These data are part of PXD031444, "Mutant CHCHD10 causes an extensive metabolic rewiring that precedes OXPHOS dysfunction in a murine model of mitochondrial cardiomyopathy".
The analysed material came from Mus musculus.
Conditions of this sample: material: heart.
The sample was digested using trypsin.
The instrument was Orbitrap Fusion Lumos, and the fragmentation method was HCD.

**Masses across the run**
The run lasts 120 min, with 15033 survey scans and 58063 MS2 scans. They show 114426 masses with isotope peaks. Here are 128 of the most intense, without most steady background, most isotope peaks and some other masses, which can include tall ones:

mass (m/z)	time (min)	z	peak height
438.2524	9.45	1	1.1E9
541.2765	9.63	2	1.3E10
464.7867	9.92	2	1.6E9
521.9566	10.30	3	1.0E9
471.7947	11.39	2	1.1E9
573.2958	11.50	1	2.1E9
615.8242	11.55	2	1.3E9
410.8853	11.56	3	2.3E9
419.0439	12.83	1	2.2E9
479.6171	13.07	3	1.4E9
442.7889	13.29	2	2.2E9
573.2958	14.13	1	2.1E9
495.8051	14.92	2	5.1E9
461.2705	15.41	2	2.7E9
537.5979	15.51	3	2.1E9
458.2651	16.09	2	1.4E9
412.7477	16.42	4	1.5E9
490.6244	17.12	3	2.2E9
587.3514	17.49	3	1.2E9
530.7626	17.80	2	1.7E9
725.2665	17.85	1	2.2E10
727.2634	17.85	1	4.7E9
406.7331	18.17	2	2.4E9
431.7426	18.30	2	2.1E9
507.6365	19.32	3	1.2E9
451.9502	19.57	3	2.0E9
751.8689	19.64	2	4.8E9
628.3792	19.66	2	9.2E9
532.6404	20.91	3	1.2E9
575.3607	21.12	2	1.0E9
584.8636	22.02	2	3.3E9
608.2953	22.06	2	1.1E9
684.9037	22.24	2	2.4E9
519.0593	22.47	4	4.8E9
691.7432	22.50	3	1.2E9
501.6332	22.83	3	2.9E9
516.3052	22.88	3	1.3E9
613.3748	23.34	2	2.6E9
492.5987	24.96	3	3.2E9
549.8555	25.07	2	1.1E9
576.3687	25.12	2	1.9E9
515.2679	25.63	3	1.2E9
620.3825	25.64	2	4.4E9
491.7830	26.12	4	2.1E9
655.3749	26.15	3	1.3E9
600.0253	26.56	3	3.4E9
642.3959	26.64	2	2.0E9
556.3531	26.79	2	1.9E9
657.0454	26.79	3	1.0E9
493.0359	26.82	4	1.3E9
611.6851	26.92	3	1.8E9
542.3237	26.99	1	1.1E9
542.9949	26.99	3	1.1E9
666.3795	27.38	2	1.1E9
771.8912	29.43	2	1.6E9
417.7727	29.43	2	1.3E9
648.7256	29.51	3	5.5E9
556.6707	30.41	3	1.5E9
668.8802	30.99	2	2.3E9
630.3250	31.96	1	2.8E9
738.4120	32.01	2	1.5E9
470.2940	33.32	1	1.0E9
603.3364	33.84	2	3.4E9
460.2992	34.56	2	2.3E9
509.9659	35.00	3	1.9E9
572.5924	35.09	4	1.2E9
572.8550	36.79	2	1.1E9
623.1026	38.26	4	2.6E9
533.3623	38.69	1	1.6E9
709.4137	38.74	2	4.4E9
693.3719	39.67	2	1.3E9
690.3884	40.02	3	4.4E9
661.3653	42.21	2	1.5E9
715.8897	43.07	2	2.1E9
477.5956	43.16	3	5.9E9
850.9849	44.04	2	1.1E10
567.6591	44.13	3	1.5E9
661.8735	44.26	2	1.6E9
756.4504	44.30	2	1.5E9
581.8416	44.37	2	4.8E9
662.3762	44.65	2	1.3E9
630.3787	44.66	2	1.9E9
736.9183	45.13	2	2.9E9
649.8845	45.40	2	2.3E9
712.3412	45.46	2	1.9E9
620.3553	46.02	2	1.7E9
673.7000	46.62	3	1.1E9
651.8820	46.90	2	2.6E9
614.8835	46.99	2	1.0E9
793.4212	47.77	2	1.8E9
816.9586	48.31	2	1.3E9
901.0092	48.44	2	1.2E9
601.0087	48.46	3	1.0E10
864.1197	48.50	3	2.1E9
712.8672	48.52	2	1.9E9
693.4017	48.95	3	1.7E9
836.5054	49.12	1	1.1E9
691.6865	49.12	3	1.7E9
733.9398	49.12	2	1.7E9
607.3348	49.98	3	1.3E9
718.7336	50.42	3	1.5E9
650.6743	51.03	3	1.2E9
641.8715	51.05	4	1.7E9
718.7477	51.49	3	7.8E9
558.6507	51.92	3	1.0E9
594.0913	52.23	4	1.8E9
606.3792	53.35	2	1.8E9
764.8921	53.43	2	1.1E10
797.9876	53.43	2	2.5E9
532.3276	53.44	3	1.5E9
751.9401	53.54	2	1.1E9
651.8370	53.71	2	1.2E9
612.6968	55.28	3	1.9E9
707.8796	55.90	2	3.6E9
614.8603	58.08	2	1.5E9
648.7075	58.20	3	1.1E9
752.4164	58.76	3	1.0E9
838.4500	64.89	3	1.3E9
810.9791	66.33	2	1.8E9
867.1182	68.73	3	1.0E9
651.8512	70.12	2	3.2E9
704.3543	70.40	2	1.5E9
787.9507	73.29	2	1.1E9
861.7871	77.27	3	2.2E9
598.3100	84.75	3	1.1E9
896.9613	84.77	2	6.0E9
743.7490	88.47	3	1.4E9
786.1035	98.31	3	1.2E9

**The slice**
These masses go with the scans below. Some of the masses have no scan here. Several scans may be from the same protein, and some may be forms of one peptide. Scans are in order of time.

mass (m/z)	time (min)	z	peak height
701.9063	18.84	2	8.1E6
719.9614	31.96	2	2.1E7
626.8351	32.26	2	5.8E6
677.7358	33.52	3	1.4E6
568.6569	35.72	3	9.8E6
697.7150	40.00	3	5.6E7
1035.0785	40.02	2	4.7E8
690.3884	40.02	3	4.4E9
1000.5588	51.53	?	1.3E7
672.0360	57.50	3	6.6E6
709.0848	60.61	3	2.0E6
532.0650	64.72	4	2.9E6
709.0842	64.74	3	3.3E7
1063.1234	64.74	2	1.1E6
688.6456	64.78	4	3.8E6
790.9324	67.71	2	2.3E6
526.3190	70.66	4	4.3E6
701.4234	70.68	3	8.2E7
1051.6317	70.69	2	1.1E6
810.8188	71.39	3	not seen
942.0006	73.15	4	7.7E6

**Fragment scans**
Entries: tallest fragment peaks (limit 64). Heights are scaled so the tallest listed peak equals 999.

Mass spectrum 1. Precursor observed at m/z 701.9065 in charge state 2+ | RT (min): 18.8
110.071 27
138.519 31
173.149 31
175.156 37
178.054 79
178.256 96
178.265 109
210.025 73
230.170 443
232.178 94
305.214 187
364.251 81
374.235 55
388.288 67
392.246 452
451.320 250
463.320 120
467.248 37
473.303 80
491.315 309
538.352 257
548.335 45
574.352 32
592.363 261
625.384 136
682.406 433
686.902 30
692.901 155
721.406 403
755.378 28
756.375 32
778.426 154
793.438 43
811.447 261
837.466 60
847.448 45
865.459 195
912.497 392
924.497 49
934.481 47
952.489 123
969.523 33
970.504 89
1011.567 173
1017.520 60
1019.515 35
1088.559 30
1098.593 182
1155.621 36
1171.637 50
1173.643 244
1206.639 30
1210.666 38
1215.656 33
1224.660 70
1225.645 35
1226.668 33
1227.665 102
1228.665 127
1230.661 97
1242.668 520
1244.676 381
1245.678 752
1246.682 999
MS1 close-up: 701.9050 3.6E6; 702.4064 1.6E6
Ions assigned: 451.320 [y1], 538.352 [y2], 625.384 [y3], 682.406 [y4], 811.447 [y5], 912.497 [y6], 1011.567 [y7], 392.246 [b1], 491.315 [b2], 592.363 [b3], 721.406 [b4], 778.426 [b5], 865.459 [b6], 952.489 [b7], 793.438 [y5-H2O], 473.303 [b2-H2O], 574.352 [b3-H2O], 847.448 [b6-H2O], 934.481 [b7-H2O], 364.251 [a1], 463.320 [a2], 837.466 [a6], 924.497 [a7], 692.901 [p-H2O++], 305.214 [cleaved tag]
Proposed peptide: [TMTpro]-SVTEGSSK[TMTpro] (0.99)

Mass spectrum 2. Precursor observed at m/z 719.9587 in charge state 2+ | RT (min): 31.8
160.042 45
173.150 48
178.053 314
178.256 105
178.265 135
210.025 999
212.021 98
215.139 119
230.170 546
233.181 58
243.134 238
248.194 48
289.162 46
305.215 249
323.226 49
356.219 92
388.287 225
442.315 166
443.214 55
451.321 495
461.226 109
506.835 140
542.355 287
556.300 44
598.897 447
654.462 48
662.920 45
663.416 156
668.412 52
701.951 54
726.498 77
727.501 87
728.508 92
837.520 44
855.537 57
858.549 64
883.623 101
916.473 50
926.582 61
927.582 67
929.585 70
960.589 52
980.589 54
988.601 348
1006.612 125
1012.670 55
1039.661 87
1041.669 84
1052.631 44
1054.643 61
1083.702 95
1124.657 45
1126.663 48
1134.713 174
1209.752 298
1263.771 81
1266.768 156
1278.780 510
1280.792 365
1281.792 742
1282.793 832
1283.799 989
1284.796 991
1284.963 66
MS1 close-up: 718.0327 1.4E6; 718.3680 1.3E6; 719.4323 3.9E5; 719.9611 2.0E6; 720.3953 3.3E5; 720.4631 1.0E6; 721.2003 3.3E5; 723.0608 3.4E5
Ions assigned: 451.321 [y1], 883.623 [y2], 1012.670 [y3], 1083.702 [y4], 542.355 [y4++], 598.897 [y5++], 663.416 [y6++], 243.134 [b2], 356.219 [b3], 556.300 [b5], 988.601 [b6], 215.139 [a2], 305.215 [cleaved tag]
Proposed peptide: LELAEK[TMTpro]K[TMTpro] (0.70); LEIAEK[TMTpro]K[TMTpro] (0.30)
These differ only by I and L, which have the same mass.

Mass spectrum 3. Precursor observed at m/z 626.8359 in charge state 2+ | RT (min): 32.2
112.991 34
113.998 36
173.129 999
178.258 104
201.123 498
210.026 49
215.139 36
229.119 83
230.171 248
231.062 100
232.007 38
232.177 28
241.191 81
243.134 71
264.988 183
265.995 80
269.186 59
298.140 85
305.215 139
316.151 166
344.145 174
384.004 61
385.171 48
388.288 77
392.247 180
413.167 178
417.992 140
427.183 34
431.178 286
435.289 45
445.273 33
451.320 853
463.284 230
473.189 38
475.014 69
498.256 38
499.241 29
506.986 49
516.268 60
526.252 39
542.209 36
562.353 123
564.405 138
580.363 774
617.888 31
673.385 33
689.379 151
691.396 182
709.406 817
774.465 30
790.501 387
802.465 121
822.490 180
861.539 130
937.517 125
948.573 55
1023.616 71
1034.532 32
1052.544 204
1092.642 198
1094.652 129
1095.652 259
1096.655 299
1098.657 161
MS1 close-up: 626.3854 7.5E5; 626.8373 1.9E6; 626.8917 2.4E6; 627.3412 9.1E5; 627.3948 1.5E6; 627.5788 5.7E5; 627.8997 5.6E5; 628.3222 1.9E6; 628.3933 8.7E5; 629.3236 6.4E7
Ions assigned: 451.320 [y1], 580.363 [y2], 709.406 [y3], 822.490 [y4], 937.517 [y5], 1052.544 [y6], 201.123 [b2], 316.151 [b3], 431.178 [b4], 562.353 [y2-H2O], 691.396 [y3-H2O], 1034.532 [y6-H2O], 298.140 [b3-H2O], 413.167 [b4-H2O], 526.252 [b5-H2O], 173.129 [a2], 215.139 [int LE-CO], 229.119 [int ID], 231.062 [int DD], 243.134 [int LE], 344.145 [int IDD], 473.189 [int DDLE], 305.215 [cleaved tag]
Proposed peptide: SIDDLEEK[TMTpro] (0.99)

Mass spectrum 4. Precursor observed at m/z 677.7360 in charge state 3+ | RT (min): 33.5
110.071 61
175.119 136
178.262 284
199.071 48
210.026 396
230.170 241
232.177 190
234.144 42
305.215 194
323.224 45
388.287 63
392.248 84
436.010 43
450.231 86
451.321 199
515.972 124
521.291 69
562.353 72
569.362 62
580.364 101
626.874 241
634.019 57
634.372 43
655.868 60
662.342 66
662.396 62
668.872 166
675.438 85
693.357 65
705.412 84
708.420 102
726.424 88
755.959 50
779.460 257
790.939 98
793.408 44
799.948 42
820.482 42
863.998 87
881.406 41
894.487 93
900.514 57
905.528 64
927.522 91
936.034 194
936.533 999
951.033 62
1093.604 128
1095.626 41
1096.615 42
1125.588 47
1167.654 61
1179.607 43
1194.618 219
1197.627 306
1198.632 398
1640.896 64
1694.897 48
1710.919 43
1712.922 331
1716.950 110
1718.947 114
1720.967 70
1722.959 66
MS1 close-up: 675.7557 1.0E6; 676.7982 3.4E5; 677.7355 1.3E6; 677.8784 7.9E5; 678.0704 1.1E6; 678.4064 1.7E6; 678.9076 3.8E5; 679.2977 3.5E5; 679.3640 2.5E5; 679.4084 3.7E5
Ions assigned: 451.321 [y1], 580.364 [y2], 708.420 [y3], 779.460 [y4], 894.487 [y5], 755.959 [y8++], 820.482 [y9++], 392.248 [b1], 521.291 [b2], 705.412 [b4], 569.362 [b5++], 626.874 [b6++], 662.396 [b7++], 726.424 [b8++], 790.939 [b9++], 562.353 [y2-H2O], 305.215 [cleaved tag]
Proposed peptide: [TMTpro]-SEALK[TMTpro]DAQEK[TMTpro] (0.99)

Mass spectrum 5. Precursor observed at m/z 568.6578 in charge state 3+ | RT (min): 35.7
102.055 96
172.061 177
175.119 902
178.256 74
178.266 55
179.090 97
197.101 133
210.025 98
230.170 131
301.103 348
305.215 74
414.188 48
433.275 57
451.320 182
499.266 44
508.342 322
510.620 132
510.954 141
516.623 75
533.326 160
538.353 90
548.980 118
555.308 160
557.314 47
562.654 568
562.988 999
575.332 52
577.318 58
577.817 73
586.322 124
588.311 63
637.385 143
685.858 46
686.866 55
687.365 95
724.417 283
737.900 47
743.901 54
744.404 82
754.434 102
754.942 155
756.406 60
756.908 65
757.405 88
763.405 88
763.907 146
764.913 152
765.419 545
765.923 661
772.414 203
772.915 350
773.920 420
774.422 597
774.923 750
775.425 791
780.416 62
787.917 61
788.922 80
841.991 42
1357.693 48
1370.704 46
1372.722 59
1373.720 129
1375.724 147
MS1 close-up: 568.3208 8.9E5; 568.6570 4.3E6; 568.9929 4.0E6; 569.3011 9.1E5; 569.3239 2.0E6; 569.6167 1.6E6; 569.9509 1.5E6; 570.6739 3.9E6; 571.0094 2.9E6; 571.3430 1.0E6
Ions assigned: no assignments
Proposed peptide: none found

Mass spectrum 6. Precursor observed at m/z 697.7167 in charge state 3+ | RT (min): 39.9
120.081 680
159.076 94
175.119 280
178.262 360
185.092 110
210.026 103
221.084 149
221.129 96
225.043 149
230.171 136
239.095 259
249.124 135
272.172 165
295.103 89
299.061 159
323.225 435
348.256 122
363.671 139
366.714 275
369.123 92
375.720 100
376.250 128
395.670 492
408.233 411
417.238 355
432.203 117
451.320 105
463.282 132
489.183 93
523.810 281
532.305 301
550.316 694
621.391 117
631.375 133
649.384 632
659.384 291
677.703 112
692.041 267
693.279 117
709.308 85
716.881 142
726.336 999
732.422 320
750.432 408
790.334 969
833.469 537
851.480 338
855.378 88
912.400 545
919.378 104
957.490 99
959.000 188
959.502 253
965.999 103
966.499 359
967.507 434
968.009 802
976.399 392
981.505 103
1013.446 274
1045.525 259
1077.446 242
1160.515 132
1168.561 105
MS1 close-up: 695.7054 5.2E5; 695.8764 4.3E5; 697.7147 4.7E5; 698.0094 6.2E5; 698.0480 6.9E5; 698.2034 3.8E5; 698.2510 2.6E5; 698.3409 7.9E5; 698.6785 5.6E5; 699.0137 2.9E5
Ions assigned: 175.119 [y1], 659.384 [y6], 1045.525 [y10], 523.810 [b4++], 716.881 [b8++], 692.041 [p-NH3+++]
Proposed peptide: [TMTpro]-K[TMTpro]ATDAEADVASLNR with a sodium ion in place of a proton (+21.982 Da) (unlocalised) (0.25); anything else (0.75)

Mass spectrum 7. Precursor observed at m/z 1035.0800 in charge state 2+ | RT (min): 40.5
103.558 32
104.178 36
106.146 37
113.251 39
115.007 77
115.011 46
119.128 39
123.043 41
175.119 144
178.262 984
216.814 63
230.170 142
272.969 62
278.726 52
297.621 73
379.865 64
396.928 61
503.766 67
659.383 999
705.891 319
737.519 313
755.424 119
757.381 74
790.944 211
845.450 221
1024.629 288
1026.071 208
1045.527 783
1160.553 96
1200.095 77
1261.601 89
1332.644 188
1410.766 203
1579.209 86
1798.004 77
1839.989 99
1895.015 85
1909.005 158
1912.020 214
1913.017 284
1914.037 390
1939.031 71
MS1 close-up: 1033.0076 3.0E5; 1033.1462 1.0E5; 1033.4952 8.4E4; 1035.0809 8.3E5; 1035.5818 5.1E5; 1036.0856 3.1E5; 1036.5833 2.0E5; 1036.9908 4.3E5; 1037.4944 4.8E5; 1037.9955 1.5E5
Ions assigned: 175.119 [y1], 659.383 [y6], 845.450 [y8], 1045.527 [y10], 1160.553 [y11], 1261.601 [y12], 1332.644 [y13], 737.519 [b1], 1024.629 [b4], 1410.766 [b8], 705.891 [b8++], 755.424 [b9++], 790.944 [b10++], 757.381 [y7-NH3], 1026.071 [p-H2O++]
Proposed peptide: [TMTpro]-K[TMTpro]ATDAEADVASLNR (0.99)

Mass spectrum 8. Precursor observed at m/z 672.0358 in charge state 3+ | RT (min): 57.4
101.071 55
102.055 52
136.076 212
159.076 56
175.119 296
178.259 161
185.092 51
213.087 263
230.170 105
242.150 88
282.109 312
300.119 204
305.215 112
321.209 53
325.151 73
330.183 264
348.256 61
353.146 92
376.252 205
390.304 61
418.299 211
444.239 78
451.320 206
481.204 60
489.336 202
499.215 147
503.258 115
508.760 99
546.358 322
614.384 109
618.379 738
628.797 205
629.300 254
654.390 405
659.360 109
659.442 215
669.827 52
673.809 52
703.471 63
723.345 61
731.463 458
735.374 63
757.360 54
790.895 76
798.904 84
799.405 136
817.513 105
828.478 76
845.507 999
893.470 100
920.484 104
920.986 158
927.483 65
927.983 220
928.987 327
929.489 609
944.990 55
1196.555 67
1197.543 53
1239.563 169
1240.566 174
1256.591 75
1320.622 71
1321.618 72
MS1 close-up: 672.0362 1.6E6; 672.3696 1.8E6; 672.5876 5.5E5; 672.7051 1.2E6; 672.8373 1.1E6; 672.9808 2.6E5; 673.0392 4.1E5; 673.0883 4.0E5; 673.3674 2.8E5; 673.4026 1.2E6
Ions assigned: 175.119 [y1], 503.258 [y4], 659.360 [y5], 330.183 [y5++], 444.239 [y7++], 508.760 [y8++], 1256.591 [y10], 628.797 [y10++], 798.904 [y13++], 418.299 [b1], 546.358 [b2], 659.442 [b3], 757.360 [y6-NH3], 1239.563 [y10-NH3], 390.304 [a1], 101.071 [Q immonium], 102.055 [E immonium], 305.215 [cleaved tag], 629.300 [y10++ iso1], 799.405 [y13++ iso1], 1240.566 [y10-NH3 iso1]
Proposed peptide: [TMTpro]-IQLVE[Dehydrated]EELDRAQER (0.40); [TMTpro]-IQLVEE[Dehydrated]ELDRAQER (0.40); [TMTpro]-IQLVEEE[Dehydrated]LDRAQER (0.05)
Too few site-determining ions to place the modification firmly.

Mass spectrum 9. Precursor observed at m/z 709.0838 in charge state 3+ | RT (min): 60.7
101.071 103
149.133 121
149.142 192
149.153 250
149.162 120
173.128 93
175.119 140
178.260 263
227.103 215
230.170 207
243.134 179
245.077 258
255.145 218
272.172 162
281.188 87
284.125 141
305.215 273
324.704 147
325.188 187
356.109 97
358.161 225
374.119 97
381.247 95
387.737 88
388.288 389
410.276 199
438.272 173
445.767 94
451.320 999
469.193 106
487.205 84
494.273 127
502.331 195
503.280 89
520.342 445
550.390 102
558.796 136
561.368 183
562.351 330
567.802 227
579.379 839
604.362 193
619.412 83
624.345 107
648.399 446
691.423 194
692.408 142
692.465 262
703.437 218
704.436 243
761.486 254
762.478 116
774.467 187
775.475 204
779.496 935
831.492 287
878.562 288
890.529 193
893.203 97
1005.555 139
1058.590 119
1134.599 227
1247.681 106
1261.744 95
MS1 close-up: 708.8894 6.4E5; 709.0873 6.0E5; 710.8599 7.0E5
Ions assigned: 451.320 [y1], 579.379 [y2], 692.465 [y3], 779.496 [y4], 878.562 [y5], 520.342 [b2], 648.399 [b3], 324.704 [b3++], 761.486 [b4], 381.247 [b4++], 890.529 [b5], 445.767 [b5++], 1005.555 [b6], 503.280 [b6++], 1134.599 [b7], 567.802 [b7++], 1247.681 [b8], 624.345 [b8++], 561.368 [y2-H2O], 562.351 [y2-NH3], 502.331 [b2-H2O], 494.273 [b6-H2O++], 558.796 [b7-H2O++], 243.134 [int LE], 245.077 [int ED], 356.109 [int EDE-H2O], 358.161 [int LED], 374.119 [int EDE], 487.205 [int LEDE], 101.071 [Q immonium], 305.215 [cleaved tag]
Proposed peptide: SK[TMTpro]QLEDELVSLQK[TMTpro] (0.99)

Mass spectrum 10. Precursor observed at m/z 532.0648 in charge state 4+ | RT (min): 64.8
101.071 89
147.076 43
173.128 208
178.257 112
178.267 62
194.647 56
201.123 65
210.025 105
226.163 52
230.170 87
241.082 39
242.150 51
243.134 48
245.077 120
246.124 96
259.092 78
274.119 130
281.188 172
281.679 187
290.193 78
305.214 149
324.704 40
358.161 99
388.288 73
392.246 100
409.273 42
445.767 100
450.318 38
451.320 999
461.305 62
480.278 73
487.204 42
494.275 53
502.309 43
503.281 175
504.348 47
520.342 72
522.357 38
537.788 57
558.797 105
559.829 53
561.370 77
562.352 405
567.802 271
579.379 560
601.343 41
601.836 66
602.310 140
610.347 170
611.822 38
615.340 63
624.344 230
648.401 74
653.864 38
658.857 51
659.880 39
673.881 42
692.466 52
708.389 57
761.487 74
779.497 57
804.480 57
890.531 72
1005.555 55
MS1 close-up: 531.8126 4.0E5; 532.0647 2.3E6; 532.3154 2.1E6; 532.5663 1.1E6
Same neutral mass as scan 9, at another charge, but 4 min later. Recurring here: that scan's b6, b6++, b7++, b8++, y1, y2, y3 and y4.
Ions assigned: 451.320 [y1], 226.163 [y1++], 579.379 [y2], 290.193 [y2++], 692.466 [y3], 779.497 [y4], 520.342 [b2], 648.401 [b3], 324.704 [b3++], 761.487 [b4], 890.531 [b5], 445.767 [b5++], 1005.555 [b6], 503.281 [b6++], 567.802 [b7++], 624.344 [b8++], 673.881 [b9++], 561.370 [y2-H2O], 562.352 [y2-NH3], 281.679 [y2-NH3++], 494.275 [b6-H2O++], 558.797 [b7-H2O++], 615.340 [b8-H2O++], 708.389 [b10-H2O++], 173.128 [int SL-CO], 201.123 [int SL], 242.150 [int QL], 243.134 [int LE], 245.077 [int ED], 358.161 [int LED], 487.204 [int LEDE], 101.071 [Q immonium], 305.214 [cleaved tag]
Proposed peptide: SK[TMTpro]QLEDELVSLQK[TMTpro] (0.99)

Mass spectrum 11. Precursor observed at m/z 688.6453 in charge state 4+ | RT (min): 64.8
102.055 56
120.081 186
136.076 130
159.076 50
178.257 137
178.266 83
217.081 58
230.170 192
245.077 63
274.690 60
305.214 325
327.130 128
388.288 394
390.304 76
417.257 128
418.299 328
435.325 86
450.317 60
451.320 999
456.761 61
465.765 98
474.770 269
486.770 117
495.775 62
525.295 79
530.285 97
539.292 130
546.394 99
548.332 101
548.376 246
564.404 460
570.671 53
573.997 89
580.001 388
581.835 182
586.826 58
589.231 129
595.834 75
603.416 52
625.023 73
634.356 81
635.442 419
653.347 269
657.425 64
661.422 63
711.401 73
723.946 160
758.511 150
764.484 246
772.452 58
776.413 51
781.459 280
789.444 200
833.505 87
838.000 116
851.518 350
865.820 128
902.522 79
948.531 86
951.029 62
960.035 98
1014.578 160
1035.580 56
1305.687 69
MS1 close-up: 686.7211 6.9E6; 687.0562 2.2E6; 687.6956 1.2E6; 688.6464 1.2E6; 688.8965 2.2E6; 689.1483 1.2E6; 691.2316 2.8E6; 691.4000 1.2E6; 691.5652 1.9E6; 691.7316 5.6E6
Ions assigned: 451.320 [y1], 564.404 [y2], 635.442 [y3], 764.484 [y4], 851.518 [y5], 1014.578 [y6], 723.946 [y7++], 781.459 [y8++], 838.000 [y9++], 902.522 [y10++], 960.035 [y11++], 546.394 [b2], 603.416 [b3], 833.505 [b5], 417.257 [b5++], 948.531 [b6], 474.770 [b6++], 539.292 [b7++], 595.834 [b8++], 1305.687 [b9], 653.347 [b9++], 580.001 [b10+++], 951.029 [b11++], 634.356 [b11+++], 772.452 [y8-H2O++], 465.765 [b6-H2O++], 530.285 [b7-H2O++], 586.826 [b8-H2O++], 159.076 [int GT], 217.081 [int SE], 245.077 [int ED], 661.422 [int LDK[TMTpro]], 711.401 [int DK[TMTpro]Y], 102.055 [E immonium], 136.076 [Y immonium], 305.214 [cleaved tag]
Proposed peptide: LK[TMTpro]GTEDELDK[TMTpro]YSEALK[TMTpro] (0.99)

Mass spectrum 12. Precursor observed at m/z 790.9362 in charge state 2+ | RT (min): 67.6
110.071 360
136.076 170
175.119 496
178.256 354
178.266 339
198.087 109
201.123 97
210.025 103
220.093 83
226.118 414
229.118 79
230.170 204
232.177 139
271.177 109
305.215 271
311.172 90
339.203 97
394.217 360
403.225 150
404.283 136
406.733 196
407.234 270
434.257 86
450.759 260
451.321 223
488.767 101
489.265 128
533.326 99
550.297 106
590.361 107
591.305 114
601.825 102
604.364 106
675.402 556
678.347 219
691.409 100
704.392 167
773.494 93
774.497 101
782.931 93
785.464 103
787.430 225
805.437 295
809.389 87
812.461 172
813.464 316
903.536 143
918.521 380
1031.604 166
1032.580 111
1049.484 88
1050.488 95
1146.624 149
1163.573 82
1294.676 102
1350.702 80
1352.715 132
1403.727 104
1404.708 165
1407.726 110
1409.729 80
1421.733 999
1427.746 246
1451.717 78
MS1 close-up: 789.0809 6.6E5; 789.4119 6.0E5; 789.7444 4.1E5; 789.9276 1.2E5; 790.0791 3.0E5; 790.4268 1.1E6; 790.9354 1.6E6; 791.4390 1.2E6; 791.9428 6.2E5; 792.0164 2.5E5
Ions assigned: no assignments
Proposed peptide: no confident match

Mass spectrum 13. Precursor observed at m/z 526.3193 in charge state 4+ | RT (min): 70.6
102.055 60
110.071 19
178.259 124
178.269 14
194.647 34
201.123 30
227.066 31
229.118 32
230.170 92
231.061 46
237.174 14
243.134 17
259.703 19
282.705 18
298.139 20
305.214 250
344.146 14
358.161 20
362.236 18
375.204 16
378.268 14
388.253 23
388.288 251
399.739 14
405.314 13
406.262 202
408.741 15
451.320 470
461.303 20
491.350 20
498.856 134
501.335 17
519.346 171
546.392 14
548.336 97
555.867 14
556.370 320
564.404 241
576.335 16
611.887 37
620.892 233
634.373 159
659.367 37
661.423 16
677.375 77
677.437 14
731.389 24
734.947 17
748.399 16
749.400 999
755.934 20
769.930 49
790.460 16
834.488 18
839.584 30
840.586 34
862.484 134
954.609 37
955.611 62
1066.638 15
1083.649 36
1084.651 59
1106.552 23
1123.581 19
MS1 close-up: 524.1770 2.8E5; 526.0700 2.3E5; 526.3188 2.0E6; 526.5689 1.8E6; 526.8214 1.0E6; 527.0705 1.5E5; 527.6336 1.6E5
Ions assigned: 451.320 [y1], 564.404 [y2], 282.705 [y2++], 498.856 [y3++], 556.370 [y4++], 620.892 [y5++], 677.437 [y6++], 734.947 [y7++], 406.262 [b1], 519.346 [b2], 634.373 [b3], 749.400 [b4], 862.484 [b5], 1106.552 [b7], 769.930 [b8++], 546.392 [y2-H2O], 611.887 [y5-H2O++], 501.335 [b2-H2O], 731.389 [b4-H2O], 378.268 [a1], 491.350 [a2], 834.488 [a5], 201.123 [int ID-CO], 229.118 [int ID], 231.061 [int DD], 243.134 [int LE], 344.146 [int IDD], 358.161 [int DLE], 548.336 [int DK[TMTpro]], 659.367 [int EDK[TMTpro]-H2O], 661.423 [int DK[TMTpro]L], 677.375 [int EDK[TMTpro]], 790.460 [int LEDK[TMTpro]], 102.055 [E immonium], 305.214 [cleaved tag]
Proposed peptide: [TMTpro]-TIDDLEDK[TMTpro]LK[TMTpro] (0.99)

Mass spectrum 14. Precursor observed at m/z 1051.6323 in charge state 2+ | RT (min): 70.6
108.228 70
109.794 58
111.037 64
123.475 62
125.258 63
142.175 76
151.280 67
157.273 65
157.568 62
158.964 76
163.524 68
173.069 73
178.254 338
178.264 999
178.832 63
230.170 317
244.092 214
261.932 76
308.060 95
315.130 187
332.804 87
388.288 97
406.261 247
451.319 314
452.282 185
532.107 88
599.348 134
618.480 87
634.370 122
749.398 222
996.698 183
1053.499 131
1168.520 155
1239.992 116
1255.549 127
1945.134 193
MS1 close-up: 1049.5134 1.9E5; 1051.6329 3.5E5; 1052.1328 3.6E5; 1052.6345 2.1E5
The same neutral mass as scan 13, at another charge and at about the same time. Shared peaks include scan 13's b1, b3, b4 and y1.
Ions assigned: 451.319 [y1], 996.698 [y3], 406.261 [b1], 634.370 [b3], 749.398 [b4]
Proposed peptide: [TMTpro]-TIDDLEDK[TMTpro]LK[TMTpro] (0.98)

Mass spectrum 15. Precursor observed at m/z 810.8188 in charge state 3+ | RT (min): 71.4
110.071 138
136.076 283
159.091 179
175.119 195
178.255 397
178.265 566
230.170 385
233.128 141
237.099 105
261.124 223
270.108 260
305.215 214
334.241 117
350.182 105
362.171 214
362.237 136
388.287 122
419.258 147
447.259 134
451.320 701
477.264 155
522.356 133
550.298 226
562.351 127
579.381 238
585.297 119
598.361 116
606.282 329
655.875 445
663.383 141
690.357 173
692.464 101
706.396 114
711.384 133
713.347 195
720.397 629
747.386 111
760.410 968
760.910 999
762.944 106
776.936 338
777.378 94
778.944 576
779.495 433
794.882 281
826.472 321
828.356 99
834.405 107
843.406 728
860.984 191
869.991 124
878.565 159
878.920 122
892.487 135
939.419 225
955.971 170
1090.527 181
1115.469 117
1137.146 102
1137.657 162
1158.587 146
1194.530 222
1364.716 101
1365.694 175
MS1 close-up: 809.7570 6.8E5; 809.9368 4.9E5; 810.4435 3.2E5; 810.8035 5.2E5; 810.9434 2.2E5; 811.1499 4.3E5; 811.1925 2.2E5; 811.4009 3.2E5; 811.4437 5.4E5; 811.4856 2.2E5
Against scan 10, the neutral mass is about 305.20 Da heavier. Shared peaks include scan 10's y1, y2, y3 and y4. Moved by the same mass, divided by the ion's charge: scan 10's b5++ to 598.361, b6++ to 655.875, b7++ to 720.397, b8++ to 776.936, b9++ to 826.472.
Ions assigned: 451.320 [y1], 579.381 [y2], 692.464 [y3], 779.495 [y4], 878.565 [y5], 598.361 [b5++], 655.875 [b6++], 720.397 [b7++], 776.936 [b8++], 826.472 [b9++], 869.991 [b10++], 562.351 [y2-NH3], 711.384 [b7-H2O++], 860.984 [b10-H2O++], 305.215 [cleaved tag]
Proposed peptide: [TMTpro]-SK[TMTpro]Q[Deamidated]LEDELVSLQK[TMTpro] (0.90)

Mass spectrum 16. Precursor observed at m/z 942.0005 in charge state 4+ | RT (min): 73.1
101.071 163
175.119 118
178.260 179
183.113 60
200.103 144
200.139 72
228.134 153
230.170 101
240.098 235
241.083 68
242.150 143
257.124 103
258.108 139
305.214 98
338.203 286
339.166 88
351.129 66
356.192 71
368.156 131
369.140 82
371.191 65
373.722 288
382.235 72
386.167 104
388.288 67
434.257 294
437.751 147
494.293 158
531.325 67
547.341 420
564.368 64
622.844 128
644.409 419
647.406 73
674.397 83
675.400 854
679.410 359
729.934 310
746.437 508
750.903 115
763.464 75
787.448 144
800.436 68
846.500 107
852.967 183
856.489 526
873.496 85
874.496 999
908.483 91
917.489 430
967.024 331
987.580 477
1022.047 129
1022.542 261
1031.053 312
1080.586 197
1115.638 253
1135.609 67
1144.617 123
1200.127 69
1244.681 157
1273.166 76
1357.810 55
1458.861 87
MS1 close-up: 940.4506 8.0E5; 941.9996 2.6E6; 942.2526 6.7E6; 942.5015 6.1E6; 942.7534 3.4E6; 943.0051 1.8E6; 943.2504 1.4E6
Ions assigned: no assignments
Proposed peptide: unknown

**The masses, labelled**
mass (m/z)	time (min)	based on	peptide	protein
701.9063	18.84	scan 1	[TMTpro]-SVTEGSSK[TMTpro]	Clpx
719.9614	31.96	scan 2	LELAEK[TMTpro]K[TMTpro] (I or L uncertain)	Tpm1 (or a close relative)
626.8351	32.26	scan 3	SIDDLEEK[TMTpro]	a variant or close relative of Tpm1
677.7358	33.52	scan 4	[TMTpro]-SEALK[TMTpro]DAQEK[TMTpro]	Tpm1 (or a close relative)
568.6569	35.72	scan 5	unassigned	-
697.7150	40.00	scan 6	[TMTpro]-K[TMTpro]ATDAEADVASLNR, carrying a sodium ion in place of a proton (+21.982 Da) at an undetermined site (only a guess)	Tpm1 (or a close relative), if the peptide is right
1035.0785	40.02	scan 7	[TMTpro]-K[TMTpro]ATDAEADVASLNR	Tpm1 (or a close relative)
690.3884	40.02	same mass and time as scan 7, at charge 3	[TMTpro]-K[TMTpro]ATDAEADVASLNR	Tpm1 (or a close relative)
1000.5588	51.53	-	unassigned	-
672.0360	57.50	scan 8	[TMTpro]-IQLVE[Dehydrated]EELDRAQER (site uncertain)	Tpm1 (or a close relative)
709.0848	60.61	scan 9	SK[TMTpro]QLEDELVSLQK[TMTpro]	Tpm1
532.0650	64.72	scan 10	SK[TMTpro]QLEDELVSLQK[TMTpro]	Tpm1
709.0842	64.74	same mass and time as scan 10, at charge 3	SK[TMTpro]QLEDELVSLQK[TMTpro]	Tpm1
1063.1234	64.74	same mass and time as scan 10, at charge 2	SK[TMTpro]QLEDELVSLQK[TMTpro]	Tpm1
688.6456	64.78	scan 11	LK[TMTpro]GTEDELDK[TMTpro]YSEALK[TMTpro]	Tpm1 (or a close relative)
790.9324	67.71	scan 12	unassigned	-
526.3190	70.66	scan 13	[TMTpro]-TIDDLEDK[TMTpro]LK[TMTpro]	a variant or close relative of Tpm1
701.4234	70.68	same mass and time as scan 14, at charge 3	[TMTpro]-TIDDLEDK[TMTpro]LK[TMTpro]	a variant or close relative of Tpm1
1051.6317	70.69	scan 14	[TMTpro]-TIDDLEDK[TMTpro]LK[TMTpro]	a variant or close relative of Tpm1
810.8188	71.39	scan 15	[TMTpro]-SK[TMTpro]Q[Deamidated]LEDELVSLQK[TMTpro]	Tpm1
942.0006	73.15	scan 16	unassigned	-

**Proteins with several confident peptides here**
- Scans 2, 3, 4, 7, 8, 9, 10, 11, 13, 14 and 15: 8 peptides of Tropomyosin alpha-1 chain (Tpm1, P58771) or of its close relatives. Scan 6 may belong here too.